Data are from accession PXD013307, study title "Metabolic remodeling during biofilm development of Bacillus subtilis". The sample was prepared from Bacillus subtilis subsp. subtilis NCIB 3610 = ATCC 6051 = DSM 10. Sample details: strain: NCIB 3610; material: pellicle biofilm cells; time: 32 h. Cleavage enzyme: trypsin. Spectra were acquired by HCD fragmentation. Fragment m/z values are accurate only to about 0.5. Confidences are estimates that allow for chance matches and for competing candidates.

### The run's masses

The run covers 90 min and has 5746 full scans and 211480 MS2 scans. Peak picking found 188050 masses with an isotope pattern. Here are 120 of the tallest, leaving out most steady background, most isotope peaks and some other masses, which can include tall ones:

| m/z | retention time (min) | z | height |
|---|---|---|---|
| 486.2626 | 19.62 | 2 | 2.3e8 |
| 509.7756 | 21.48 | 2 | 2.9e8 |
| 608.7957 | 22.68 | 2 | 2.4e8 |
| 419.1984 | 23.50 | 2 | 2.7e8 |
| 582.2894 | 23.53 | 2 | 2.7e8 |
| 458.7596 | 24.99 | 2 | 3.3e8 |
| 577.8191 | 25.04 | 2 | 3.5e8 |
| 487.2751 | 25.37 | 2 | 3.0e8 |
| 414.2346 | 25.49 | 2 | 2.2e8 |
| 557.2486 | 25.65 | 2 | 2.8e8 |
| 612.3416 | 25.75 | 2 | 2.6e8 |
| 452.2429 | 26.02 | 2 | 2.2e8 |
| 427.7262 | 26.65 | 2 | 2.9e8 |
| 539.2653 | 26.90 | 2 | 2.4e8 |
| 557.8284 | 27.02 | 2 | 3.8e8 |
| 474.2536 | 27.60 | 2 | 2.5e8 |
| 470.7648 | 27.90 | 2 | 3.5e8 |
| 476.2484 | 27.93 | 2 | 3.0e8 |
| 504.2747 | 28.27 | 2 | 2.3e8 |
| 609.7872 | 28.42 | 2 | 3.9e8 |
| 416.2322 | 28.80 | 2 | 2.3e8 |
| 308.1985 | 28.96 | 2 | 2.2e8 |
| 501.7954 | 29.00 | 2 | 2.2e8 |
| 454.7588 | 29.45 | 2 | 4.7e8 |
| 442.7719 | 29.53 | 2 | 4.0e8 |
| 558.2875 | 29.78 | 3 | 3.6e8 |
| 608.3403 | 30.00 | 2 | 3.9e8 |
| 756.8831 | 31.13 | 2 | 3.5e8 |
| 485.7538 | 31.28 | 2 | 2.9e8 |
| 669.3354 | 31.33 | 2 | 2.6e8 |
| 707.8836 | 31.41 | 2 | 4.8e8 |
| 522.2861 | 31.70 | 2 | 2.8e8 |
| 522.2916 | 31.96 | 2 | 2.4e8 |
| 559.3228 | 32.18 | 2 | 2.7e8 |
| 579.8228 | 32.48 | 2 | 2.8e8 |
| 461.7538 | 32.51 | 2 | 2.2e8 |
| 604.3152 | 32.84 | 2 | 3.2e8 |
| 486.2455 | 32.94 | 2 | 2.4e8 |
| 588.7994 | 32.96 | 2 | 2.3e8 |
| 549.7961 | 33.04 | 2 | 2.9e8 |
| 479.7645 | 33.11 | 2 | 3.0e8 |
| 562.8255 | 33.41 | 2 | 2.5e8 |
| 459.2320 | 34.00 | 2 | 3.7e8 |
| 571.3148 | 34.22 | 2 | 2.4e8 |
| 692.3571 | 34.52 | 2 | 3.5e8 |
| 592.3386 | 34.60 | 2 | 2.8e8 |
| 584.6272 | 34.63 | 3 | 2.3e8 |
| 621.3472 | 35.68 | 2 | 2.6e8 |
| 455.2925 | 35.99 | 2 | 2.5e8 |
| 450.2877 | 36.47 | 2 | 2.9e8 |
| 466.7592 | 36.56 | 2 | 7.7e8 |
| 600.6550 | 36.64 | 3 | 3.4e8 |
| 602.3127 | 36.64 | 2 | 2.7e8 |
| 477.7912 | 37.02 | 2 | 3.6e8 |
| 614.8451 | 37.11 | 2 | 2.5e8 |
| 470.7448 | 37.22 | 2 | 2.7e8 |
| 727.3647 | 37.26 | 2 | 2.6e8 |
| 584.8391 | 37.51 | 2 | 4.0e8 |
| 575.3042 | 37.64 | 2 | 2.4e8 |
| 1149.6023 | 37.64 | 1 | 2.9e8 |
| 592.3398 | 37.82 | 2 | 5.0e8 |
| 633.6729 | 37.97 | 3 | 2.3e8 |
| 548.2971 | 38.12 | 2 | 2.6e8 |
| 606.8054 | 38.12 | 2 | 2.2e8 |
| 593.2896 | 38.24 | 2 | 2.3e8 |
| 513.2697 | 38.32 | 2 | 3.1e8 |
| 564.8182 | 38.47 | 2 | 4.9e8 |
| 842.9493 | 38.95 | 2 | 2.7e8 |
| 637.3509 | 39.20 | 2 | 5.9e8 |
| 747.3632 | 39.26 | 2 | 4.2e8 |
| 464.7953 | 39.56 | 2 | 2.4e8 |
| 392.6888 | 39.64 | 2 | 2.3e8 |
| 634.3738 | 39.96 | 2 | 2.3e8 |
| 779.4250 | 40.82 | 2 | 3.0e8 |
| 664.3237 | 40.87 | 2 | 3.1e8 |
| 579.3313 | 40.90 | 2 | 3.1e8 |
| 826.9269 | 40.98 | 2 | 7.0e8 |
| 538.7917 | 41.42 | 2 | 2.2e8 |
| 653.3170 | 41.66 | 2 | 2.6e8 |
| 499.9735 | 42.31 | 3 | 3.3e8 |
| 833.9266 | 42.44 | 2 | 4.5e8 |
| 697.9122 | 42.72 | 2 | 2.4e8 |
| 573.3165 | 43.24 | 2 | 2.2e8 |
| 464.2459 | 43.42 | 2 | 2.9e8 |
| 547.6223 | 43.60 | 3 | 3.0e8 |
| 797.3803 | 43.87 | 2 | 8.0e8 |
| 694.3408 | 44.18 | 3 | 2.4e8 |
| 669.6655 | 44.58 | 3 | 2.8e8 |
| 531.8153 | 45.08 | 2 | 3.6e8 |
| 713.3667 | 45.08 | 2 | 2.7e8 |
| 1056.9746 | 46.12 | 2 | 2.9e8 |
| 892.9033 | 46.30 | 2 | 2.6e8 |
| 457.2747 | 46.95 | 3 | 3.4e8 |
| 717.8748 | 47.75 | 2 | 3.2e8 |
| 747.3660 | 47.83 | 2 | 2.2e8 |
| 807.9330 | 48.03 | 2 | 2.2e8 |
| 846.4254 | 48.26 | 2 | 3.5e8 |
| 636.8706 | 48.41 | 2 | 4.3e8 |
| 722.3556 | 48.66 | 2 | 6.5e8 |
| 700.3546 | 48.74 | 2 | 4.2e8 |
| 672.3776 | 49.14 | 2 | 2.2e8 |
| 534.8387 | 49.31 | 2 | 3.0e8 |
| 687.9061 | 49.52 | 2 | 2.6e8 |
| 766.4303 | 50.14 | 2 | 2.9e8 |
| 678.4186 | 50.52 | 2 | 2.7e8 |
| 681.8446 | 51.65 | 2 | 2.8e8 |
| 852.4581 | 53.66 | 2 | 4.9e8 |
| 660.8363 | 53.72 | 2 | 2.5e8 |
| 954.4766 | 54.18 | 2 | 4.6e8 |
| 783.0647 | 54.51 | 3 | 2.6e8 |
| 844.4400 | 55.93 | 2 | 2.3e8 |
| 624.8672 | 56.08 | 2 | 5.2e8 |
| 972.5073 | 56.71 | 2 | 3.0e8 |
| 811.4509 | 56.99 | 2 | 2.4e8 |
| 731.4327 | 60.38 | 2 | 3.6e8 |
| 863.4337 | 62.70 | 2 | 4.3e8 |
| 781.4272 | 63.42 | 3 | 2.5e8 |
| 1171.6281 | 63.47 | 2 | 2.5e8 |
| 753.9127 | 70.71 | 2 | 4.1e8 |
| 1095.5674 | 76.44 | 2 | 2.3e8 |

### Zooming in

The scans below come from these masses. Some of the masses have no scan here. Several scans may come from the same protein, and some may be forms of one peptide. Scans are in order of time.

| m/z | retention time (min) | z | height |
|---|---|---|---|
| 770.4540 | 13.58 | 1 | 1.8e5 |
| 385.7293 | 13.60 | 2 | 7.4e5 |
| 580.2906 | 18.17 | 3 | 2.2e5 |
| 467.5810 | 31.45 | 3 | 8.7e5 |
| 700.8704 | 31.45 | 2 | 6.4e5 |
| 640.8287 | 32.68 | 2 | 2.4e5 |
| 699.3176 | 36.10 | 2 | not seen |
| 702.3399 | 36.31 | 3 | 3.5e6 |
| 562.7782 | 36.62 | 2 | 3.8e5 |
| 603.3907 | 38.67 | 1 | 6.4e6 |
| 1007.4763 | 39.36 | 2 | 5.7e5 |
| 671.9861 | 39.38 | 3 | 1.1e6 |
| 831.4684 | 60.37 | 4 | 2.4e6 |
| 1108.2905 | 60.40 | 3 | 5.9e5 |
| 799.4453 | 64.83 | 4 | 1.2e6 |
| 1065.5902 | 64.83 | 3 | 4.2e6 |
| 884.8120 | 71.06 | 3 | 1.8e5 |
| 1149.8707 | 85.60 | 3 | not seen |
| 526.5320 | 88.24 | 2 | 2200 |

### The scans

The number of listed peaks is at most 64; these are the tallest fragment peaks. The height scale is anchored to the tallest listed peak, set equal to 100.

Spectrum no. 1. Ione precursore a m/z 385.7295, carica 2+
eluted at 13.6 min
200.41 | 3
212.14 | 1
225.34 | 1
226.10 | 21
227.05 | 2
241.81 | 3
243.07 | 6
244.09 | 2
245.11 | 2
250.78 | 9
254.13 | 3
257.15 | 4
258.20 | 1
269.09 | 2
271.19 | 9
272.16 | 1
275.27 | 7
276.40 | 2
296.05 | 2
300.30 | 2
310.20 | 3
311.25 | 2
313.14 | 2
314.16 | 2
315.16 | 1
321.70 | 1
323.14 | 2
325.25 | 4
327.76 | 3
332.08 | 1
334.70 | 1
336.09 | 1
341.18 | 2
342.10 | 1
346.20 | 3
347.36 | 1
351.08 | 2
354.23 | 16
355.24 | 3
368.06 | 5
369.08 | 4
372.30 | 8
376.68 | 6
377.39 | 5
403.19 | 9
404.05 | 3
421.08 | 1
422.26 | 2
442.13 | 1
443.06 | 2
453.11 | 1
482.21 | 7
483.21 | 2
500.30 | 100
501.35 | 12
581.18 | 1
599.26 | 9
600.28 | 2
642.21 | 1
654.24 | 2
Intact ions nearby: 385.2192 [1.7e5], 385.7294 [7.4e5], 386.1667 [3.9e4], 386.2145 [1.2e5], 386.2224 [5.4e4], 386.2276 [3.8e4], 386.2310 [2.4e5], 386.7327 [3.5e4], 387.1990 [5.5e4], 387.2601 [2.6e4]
Possible peptides:
1) GNVPGAKK (99%)
From: Large ribosomal subunit protein uL3 (rplC, P42920)
Interpreted peaks: 243.07 (a3) | 250.78 (y5 2+) | 254.13 (b3-NH3) | 257.15 (y2-H2O) | 271.19 (b3) | 275.27 (y2) | 346.20 (y3) | 368.06 (b4) | 403.19 (y4) | 404.05 (y4 isotope) | 500.30 (y5) | 501.35 (y5 isotope) | 599.26 (y6) | 600.28 (y6 isotope)

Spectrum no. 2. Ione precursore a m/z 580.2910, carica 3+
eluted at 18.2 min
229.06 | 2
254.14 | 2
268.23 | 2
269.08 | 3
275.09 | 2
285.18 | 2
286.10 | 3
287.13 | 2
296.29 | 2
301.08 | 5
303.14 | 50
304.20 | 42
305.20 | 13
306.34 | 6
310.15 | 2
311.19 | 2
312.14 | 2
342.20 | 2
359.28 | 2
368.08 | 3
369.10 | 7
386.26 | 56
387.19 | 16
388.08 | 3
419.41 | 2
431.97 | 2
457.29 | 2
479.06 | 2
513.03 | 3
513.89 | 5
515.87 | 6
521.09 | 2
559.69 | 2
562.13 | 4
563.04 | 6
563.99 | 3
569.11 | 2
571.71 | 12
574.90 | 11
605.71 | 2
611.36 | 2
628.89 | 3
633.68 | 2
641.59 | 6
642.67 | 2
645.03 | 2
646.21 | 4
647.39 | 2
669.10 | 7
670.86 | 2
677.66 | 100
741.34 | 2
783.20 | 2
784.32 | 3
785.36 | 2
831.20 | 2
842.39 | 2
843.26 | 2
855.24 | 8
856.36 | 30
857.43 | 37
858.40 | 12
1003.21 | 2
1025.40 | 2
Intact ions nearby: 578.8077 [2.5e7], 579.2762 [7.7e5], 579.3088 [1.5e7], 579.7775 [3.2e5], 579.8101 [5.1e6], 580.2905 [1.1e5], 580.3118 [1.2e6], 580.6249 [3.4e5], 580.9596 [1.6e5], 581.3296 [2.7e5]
Possible peptides:
1) YHRRPGSMGPVDPNR (80%)
From: Large ribosomal subunit protein uL3 (rplC, P42920), if the peptide is right
Interpreted peaks: 301.08 (b2) | 386.26 (y3) | 387.19 (y3 isotope) | 677.66 (b12 2+)

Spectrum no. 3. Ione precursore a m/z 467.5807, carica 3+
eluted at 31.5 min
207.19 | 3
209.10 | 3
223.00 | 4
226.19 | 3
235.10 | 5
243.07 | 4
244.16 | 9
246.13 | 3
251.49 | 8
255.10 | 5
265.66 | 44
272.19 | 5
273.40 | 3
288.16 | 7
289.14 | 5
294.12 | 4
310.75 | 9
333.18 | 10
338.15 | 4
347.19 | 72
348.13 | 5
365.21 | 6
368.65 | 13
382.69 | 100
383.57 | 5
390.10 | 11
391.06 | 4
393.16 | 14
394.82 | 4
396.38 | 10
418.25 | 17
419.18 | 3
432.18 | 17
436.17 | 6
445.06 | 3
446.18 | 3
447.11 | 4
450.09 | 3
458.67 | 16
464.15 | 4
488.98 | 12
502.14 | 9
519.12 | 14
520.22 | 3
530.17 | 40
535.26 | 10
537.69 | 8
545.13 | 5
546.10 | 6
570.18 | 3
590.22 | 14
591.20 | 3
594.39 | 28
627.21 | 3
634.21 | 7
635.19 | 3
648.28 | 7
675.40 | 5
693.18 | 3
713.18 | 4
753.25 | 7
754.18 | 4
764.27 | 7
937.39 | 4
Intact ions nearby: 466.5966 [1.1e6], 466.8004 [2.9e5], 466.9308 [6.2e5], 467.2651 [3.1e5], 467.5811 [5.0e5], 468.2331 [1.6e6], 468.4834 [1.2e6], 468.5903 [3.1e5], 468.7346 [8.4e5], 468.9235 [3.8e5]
Possible peptides:
1) VNLHAIYAETNR (99%)
From: L-rhamnose isomerase (rhaA, O05264)
Interpreted peaks: 368.65 (y6-NH3 2+ or y6-H2O 2+) | 390.10 (y3) | 391.06 (y3 isotope) | 446.18 (b4-H2O) | 447.11 (b4-NH3) | 464.15 (b4) | 502.14 (y4-NH3) | 519.12 (y4) | 520.22 (y4 isotope) | 535.26 (b5) | 537.69 (y9 2+) | 590.22 (y5) | 591.20 (y5 isotope) | 594.39 (y10 2+) | 648.28 (b6) | 753.25 (y6) | 754.18 (y6 isotope) | 937.39 (y8)

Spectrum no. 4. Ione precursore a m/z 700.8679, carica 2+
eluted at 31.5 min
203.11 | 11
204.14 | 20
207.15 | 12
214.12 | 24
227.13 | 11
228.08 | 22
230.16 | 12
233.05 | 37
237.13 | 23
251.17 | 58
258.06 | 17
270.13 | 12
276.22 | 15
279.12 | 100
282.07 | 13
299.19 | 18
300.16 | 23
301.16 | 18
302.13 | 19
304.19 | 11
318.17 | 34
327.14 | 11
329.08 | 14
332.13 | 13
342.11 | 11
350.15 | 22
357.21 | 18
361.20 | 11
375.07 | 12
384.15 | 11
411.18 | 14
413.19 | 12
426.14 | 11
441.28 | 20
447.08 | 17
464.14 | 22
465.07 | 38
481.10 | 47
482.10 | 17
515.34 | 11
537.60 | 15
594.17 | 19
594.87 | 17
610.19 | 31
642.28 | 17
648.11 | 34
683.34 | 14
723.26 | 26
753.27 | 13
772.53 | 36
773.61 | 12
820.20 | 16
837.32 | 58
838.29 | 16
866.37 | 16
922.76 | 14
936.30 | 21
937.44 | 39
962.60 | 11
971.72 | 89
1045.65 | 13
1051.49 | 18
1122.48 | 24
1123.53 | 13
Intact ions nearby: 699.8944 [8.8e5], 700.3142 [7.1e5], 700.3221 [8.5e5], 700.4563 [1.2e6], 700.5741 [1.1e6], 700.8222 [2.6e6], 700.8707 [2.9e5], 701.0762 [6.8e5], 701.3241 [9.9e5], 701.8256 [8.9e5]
Same neutral mass as scan 3, at another charge and at about the same time. The peaks in common include that scan's b4, b6, y6 and y8.
Possible peptides:
1) VNLHAIYAETNR (90%)
From: L-rhamnose isomerase (rhaA, O05264)
Interpreted peaks: 214.12 (b2) | 299.19 (a3) | 327.14 (b3) | 447.08 (b4-NH3) | 464.14 (b4) | 648.11 (b6) | 753.27 (y6) | 866.37 (y7) | 937.44 (y8)

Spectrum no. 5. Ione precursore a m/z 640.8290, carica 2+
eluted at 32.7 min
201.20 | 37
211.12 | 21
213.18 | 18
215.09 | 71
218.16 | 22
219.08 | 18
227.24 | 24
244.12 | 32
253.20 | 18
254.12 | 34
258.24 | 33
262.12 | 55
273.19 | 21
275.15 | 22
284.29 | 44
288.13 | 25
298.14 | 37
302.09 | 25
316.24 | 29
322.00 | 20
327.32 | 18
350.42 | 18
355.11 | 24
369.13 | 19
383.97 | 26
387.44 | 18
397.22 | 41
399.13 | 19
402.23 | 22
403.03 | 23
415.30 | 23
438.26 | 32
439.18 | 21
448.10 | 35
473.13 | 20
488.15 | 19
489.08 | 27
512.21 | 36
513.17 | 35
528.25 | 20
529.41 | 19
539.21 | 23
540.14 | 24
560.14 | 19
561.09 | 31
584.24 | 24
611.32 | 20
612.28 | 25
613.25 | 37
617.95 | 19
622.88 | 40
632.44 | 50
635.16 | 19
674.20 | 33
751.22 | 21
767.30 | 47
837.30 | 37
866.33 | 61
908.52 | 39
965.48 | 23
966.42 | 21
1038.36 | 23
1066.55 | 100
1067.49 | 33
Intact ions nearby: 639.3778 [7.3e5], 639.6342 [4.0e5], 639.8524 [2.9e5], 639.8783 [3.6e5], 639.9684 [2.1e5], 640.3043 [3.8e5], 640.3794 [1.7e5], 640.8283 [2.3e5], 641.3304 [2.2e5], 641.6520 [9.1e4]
Possible peptides:
1) AATEAYLIGESR (90%)
From: Biotin carboxylase 2 (accC2, O34544)
Interpreted peaks: 244.12 (b3) | 262.12 (y2) | 355.11 (b4-H2O) | 448.10 (y4) | 561.09 (y5) | 674.20 (y6) | 837.30 (y7) | 908.52 (y8)

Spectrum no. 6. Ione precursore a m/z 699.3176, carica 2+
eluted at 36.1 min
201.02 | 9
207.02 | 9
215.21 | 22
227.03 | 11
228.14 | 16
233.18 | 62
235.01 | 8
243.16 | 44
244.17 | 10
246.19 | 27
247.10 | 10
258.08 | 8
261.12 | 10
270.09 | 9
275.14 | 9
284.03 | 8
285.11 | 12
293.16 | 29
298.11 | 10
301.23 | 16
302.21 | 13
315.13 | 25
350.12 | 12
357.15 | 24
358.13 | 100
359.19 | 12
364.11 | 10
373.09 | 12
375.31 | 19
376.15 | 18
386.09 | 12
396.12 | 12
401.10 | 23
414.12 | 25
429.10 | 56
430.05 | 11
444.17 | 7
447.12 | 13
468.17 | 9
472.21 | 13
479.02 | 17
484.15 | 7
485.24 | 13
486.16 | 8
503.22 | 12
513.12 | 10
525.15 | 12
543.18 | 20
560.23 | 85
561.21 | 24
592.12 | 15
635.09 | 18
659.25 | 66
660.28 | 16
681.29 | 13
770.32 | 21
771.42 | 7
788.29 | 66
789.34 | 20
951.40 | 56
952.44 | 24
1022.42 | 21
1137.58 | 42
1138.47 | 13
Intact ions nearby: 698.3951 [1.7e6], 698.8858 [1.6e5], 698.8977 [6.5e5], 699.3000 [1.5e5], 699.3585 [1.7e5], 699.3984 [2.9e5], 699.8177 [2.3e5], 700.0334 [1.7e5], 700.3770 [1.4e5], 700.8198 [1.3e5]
Possible peptides:
1) EMDAYEVGQEVK (99%)
From: Large ribosomal subunit protein uL3 (rplC, P42920)
Interpreted peaks: 228.14 (y2-H2O) | 233.18 (a2) | 243.16 (b2-H2O) | 246.19 (y2) | 261.12 (b2) | 357.15 (y3-H2O) | 358.13 (b3-H2O or y3-NH3) | 375.31 (y3) | 429.10 (b4-H2O) | 430.05 (b4-H2O isotope) | 447.12 (b4) | 485.24 (y4-H2O) | 503.22 (y4) | 543.18 (y5-NH3) | 560.23 (y5) | 561.21 (y5 isotope) | 592.12 (b5-H2O) | 659.25 (y6) | 660.28 (y6 isotope) | 770.32 (y7-H2O) | 788.29 (y7) | 789.34 (y7 isotope) | 951.40 (y8) | 952.44 (y8 isotope) | 1022.42 (y9) | 1137.58 (y10) | 1138.47 (y10 isotope)

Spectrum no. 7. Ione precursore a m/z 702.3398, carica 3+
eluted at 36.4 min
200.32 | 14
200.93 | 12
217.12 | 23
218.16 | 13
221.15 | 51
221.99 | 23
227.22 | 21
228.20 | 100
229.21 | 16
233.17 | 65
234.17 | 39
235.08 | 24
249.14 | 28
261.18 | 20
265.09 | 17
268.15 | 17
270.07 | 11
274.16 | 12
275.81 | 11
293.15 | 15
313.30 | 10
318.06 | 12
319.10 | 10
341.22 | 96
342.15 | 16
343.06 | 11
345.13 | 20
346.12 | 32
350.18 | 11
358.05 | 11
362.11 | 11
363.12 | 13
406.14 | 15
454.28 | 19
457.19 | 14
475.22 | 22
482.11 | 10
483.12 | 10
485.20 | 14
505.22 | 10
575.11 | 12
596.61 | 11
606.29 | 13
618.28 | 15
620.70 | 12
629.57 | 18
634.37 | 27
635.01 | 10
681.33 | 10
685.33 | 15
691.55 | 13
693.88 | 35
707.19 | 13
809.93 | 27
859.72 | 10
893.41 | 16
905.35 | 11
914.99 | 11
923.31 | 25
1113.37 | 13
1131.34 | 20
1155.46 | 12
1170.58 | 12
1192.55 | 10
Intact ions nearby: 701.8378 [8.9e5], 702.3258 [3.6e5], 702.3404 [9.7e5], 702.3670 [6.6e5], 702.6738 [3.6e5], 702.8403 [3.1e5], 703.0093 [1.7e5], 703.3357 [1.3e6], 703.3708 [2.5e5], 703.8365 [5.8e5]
Possible peptides:
1) IFSEEISEQHNLDSIESK (90%)
From: L-rhamnose isomerase (rhaA, O05264)
Interpreted peaks: 217.12 (y2-NH3) | 233.17 (a2) | 261.18 (b2) | 345.13 (y3-H2O) | 346.12 (y3-NH3) | 363.12 (y3) | 606.29 (b5) | 693.88 (y12 2+) | 905.35 (y8) | 923.31 (y16 2+) | 1170.58 (y10)

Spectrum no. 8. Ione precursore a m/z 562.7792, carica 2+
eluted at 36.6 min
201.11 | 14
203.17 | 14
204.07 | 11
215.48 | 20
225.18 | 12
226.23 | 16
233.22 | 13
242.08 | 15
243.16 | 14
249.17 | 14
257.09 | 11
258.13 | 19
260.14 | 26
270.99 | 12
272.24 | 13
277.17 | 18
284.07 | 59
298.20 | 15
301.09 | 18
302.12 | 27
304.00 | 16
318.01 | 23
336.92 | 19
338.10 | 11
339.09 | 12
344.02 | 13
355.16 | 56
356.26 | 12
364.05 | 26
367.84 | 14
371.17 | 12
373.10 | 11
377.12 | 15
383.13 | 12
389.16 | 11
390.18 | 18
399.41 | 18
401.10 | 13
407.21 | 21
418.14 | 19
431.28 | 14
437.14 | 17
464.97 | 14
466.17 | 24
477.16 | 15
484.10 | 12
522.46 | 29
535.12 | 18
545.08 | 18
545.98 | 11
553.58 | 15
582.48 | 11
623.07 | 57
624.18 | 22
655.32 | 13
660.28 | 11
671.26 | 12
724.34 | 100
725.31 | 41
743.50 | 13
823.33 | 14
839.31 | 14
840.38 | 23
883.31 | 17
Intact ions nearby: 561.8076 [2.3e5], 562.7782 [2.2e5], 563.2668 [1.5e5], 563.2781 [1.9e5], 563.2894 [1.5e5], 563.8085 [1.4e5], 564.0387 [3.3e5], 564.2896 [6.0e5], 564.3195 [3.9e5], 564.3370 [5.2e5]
Possible peptides:
1) EGDVTTDFLK (99%)
From: Biotin carboxylase 2 (accC2, O34544)
Interpreted peaks: 260.14 (y2) | 284.07 (b3-H2O) | 302.12 (b3) | 373.10 (a4) | 383.13 (b4-H2O) | 389.16 (y3-H2O) | 390.18 (y3-NH3) | 401.10 (b4) | 407.21 (y3) | 724.34 (y6) | 725.31 (y6 isotope) | 823.33 (y7)

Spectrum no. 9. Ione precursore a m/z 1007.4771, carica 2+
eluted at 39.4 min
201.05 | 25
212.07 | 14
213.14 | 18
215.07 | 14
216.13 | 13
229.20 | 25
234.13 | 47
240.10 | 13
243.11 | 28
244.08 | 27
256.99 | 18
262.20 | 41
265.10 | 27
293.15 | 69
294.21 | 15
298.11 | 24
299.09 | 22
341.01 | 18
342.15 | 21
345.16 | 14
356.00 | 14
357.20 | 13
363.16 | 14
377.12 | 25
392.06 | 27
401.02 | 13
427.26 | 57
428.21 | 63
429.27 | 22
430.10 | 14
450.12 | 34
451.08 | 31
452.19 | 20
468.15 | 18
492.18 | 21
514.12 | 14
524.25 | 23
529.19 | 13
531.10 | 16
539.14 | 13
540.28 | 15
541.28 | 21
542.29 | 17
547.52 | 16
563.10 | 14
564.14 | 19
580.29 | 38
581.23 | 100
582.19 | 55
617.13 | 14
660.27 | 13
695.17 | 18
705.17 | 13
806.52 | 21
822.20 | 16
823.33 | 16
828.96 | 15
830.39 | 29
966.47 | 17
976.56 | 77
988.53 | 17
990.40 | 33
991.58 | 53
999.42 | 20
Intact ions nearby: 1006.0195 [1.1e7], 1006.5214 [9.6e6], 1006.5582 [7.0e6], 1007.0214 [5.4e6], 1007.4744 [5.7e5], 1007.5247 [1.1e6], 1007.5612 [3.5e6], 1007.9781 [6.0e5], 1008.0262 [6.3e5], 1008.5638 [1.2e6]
Possible peptides:
1) KTAENDGYEAIQLGFDDK (90%)
From: Large ribosomal subunit protein uL3 (rplC, P42920)
Interpreted peaks: 212.07 (b2-H2O) | 213.14 (b2-NH3) | 262.20 (y2) | 377.12 (y3) | 524.25 (y4) | 581.23 (y5) | 822.20 (y7) | 988.53 (y9-H2O) | 990.40 (b9-H2O)

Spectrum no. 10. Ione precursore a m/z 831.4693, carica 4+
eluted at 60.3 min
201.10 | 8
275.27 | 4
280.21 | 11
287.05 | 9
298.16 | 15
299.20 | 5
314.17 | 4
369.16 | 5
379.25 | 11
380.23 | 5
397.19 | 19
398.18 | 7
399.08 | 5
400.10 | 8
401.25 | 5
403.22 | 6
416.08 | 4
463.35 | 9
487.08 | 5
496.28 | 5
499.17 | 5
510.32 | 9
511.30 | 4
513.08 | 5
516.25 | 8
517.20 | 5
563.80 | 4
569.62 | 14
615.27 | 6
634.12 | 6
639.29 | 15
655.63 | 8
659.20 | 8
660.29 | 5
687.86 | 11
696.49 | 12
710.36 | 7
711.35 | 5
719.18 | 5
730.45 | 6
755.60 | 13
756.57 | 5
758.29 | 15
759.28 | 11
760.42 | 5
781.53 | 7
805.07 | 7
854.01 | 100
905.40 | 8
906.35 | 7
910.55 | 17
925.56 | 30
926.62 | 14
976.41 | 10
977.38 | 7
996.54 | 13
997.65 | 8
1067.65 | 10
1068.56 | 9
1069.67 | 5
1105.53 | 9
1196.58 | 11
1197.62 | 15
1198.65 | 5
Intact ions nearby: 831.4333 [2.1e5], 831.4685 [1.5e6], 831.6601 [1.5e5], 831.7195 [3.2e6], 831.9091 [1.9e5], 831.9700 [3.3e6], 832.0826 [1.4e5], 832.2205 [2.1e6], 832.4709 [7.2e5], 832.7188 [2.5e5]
Possible peptides:
1) KIGMTQVFAENGDLIPVTVIEAAPNVVLQKK (99%)
From: Large ribosomal subunit protein uL3 (rplC, P42920)
Interpreted peaks: 275.27 (y2) | 403.22 (y3) | 463.35 (y8 2+) | 516.25 (y4) | 569.62 (y16 3+) | 615.27 (y5) | 659.20 (b6) | 696.49 (b13 2+ or y6-H2O) | 755.60 (y14 2+) | 758.29 (b7) | 805.07 (y15 2+) | 854.01 (y16 2+) | 905.40 (b8) | 910.55 (y17 2+) | 925.56 (y8) | 926.62 (y8 isotope) | 976.41 (b9) | 977.38 (b9 isotope) | 996.54 (y9) | 997.65 (y9 isotope) | 1067.65 (y10) | 1068.56 (y10 isotope) | 1105.53 (b10) | 1196.58 (y11)

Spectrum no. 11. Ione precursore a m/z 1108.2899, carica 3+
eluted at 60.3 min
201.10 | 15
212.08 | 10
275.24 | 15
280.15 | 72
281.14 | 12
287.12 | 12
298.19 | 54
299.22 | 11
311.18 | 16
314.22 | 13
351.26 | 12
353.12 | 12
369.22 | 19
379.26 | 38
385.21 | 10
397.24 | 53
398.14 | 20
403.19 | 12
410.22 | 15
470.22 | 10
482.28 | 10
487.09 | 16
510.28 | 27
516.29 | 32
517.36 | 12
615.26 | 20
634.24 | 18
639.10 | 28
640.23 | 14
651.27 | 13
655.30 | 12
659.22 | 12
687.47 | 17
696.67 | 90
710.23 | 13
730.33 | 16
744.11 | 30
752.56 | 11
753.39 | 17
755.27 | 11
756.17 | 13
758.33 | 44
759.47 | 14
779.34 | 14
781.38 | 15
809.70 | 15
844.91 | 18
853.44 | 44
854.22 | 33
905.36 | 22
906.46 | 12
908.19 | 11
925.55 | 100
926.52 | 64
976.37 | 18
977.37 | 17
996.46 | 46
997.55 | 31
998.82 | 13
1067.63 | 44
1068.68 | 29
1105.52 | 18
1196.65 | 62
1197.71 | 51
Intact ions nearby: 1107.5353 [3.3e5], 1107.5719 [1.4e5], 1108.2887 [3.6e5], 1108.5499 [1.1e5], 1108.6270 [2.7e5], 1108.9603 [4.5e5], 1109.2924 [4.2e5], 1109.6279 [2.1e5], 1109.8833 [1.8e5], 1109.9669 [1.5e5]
Same neutral mass as scan 10, at another charge and at about the same time. Shared peaks include that scan's y2, y3, y4, y5, y8, y9, y10 and y11.
Possible peptides:
1) KIGMTQVFAENGDLIPVTVIEAAPNVVLQKK (99%)
From: Large ribosomal subunit protein uL3 (rplC, P42920)
Interpreted peaks: 275.24 (y2) | 385.21 (y3-H2O) | 403.19 (y3) | 516.29 (y4) | 517.36 (y4 isotope) | 615.26 (y5) | 655.30 (y12 2+) | 659.22 (b6) | 730.33 (a7) | 758.33 (b7) | 759.47 (b7 isotope) | 853.44 (y16 2+) | 905.36 (b8) | 906.46 (b8 isotope) | 925.55 (y8) | 926.52 (y8 isotope) | 976.37 (b9) | 996.46 (y9) | 997.55 (y9 isotope) | 1067.63 (y10) | 1068.68 (y10 isotope) | 1105.52 (b10) | 1196.65 (y11) | 1197.71 (y11 isotope)

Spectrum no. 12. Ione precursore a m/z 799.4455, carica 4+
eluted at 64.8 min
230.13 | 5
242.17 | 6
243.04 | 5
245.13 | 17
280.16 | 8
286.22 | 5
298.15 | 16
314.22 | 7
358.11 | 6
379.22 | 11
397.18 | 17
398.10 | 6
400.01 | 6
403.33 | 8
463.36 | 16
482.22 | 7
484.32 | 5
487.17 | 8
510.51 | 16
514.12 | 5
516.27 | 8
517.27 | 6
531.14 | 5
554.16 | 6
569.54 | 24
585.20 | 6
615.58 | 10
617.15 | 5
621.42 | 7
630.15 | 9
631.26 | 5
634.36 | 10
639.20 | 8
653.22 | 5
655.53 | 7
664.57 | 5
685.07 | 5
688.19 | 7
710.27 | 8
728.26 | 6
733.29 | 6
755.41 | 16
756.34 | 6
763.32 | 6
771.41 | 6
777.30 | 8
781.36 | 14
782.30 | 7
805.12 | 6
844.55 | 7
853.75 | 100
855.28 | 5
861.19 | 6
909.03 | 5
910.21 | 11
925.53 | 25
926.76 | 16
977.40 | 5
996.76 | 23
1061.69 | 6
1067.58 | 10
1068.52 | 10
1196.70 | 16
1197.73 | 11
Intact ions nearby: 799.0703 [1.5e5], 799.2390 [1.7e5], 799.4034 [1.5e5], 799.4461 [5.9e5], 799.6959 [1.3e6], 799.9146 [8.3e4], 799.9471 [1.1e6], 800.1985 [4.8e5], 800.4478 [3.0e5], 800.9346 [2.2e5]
Compared with scan 11, the neutral mass is about 128.09 Da lighter. Shared peaks include scan 11's y4, y5, y8, y9, y10, y11, y12 2+ and y16 2+. Shifted by that mass: scan 11's b6 to 531.14 (b5 here), b7 to 630.15 (b6 here), b8 to 777.30 (b7 here), b10 to 977.40 (b9 here).
Possible peptides:
1) IGMTQVFAENGDLIPVTVIEAAPNVVLQKK (99%)
From: Large ribosomal subunit protein uL3 (rplC, P42920)
Interpreted peaks: 463.36 (y8 2+) | 516.27 (y4) | 531.14 (b5) | 569.54 (y16 3+) | 615.58 (y5) | 630.15 (b6) | 631.26 (b6 isotope) | 655.53 (y12 2+) | 755.41 (y14 2+) | 777.30 (b7) | 805.12 (y15 2+) | 853.75 (y16 2+) | 910.21 (y17 2+) | 925.53 (y8) | 977.40 (b9) | 996.76 (y9) | 1067.58 (y10) | 1196.70 (y11) | 1197.73 (y11 isotope)

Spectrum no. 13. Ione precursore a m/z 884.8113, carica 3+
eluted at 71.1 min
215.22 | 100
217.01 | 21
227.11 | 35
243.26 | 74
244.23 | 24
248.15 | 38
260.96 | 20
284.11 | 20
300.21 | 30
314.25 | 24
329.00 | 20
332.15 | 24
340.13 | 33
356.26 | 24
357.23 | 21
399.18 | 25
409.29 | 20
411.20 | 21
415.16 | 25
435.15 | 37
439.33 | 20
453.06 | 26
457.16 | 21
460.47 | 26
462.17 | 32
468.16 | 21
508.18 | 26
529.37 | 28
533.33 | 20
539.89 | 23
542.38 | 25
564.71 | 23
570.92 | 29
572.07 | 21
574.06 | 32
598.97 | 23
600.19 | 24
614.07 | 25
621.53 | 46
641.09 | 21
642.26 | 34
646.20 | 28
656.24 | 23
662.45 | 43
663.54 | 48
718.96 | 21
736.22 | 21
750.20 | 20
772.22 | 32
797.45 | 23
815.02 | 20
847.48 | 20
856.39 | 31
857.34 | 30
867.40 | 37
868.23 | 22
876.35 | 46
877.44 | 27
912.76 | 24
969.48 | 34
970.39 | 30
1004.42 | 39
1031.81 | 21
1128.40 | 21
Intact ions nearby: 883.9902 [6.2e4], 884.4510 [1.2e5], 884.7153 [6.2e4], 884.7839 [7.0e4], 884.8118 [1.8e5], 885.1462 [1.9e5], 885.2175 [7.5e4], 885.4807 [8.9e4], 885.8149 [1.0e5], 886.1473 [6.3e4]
Possible peptides:
1) LEGYQADLAHIPELLITELAVDTK (80%)
From: Uncharacterized protein YvnB (yvnB, O34986), if the peptide is right
Interpreted peaks: 215.22 (a2) | 243.26 (b2) | 248.15 (y2) | 300.21 (b3) | 462.17 (y4) | 533.33 (y5) | 646.20 (y6 or b12-H2O 2+) | 662.45 (b6) | 876.35 (y8) | 877.44 (y8 isotope) | 1004.42 (b18 2+) | 1031.81 (y19 2+)

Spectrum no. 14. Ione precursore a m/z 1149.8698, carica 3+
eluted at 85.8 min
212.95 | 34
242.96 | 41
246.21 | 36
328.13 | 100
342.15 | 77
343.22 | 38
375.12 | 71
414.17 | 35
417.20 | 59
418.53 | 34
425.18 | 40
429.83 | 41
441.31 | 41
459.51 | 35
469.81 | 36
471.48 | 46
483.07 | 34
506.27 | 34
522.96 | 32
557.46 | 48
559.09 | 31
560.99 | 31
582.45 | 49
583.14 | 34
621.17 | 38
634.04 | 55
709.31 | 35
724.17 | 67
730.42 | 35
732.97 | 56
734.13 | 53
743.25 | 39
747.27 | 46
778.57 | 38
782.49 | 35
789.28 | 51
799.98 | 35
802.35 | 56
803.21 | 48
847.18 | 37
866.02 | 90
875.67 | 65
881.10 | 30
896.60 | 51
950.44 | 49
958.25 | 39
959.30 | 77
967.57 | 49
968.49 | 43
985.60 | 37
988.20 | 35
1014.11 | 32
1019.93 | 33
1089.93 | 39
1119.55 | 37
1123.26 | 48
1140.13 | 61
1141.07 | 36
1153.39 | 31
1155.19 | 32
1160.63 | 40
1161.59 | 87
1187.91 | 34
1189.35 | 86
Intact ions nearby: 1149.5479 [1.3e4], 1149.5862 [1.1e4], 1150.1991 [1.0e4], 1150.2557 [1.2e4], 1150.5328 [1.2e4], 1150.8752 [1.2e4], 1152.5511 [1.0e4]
Possible peptides: unknown

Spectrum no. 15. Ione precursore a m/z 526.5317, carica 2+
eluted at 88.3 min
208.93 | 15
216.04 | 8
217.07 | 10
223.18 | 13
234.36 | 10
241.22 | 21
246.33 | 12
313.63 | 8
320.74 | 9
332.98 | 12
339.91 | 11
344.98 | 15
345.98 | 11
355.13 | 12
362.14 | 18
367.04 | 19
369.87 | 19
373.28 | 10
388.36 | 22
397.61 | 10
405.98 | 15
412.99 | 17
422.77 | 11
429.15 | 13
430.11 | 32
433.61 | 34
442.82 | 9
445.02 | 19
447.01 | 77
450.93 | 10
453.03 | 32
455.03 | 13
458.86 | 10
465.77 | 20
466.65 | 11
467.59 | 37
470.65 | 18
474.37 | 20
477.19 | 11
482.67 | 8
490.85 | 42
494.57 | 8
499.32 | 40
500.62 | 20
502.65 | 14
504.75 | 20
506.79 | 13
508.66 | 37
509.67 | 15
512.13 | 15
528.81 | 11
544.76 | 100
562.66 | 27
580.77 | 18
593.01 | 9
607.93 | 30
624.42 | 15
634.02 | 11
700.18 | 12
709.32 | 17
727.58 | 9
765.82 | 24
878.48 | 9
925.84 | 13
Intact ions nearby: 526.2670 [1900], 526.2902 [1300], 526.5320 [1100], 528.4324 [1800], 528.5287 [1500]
Possible peptides: no reliable match

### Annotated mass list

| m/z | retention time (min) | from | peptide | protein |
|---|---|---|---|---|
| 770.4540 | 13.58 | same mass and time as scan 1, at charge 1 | GNVPGAKK | rplC |
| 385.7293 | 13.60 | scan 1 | GNVPGAKK | rplC |
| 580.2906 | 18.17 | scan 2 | YHRRPGSMGPVDPNR (uncertain) | rplC, if the peptide is right |
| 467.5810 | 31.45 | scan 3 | VNLHAIYAETNR | rhaA |
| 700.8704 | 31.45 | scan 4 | VNLHAIYAETNR | rhaA |
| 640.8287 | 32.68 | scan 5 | AATEAYLIGESR | accC2 |
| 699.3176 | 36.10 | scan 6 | EMDAYEVGQEVK | rplC |
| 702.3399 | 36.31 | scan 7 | IFSEEISEQHNLDSIESK | rhaA |
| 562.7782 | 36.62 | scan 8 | EGDVTTDFLK | accC2 |
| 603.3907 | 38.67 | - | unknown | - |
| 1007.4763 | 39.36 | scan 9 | KTAENDGYEAIQLGFDDK | rplC |
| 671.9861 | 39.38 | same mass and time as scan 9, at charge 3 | KTAENDGYEAIQLGFDDK | rplC |
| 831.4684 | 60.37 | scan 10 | KIGMTQVFAENGDLIPVTVIEAAPNVVLQKK | rplC |
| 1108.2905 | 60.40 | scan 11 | KIGMTQVFAENGDLIPVTVIEAAPNVVLQKK | rplC |
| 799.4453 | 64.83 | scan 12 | IGMTQVFAENGDLIPVTVIEAAPNVVLQKK | rplC |
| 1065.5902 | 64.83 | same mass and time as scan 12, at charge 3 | IGMTQVFAENGDLIPVTVIEAAPNVVLQKK | rplC |
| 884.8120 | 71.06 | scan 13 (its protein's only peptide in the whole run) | LEGYQADLAHIPELLITELAVDTK (uncertain) | yvnB, if the peptide is right (rests on one peptide) |
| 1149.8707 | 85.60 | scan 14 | unknown | - |
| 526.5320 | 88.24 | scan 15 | unknown | - |

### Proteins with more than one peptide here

- Scans 1, 6, 9, 10, 11 and 12: 5 peptides of Large ribosomal subunit protein uL3 (rplC, P42920). These scans cover residues 9-56, 87-98 and 190-197 of its 209 residues. Scan 2 may belong here too.
- Scans 3, 4 and 7: 2 peptides of L-rhamnose isomerase (rhaA, O05264). These scans cover residues 90-101 and 210-227 of its 424 residues.
- Scans 5 and 8: 2 peptides of Biotin carboxylase 2 (accC2, O34544). These scans cover residues 44-55 and 432-441 of its 444 residues.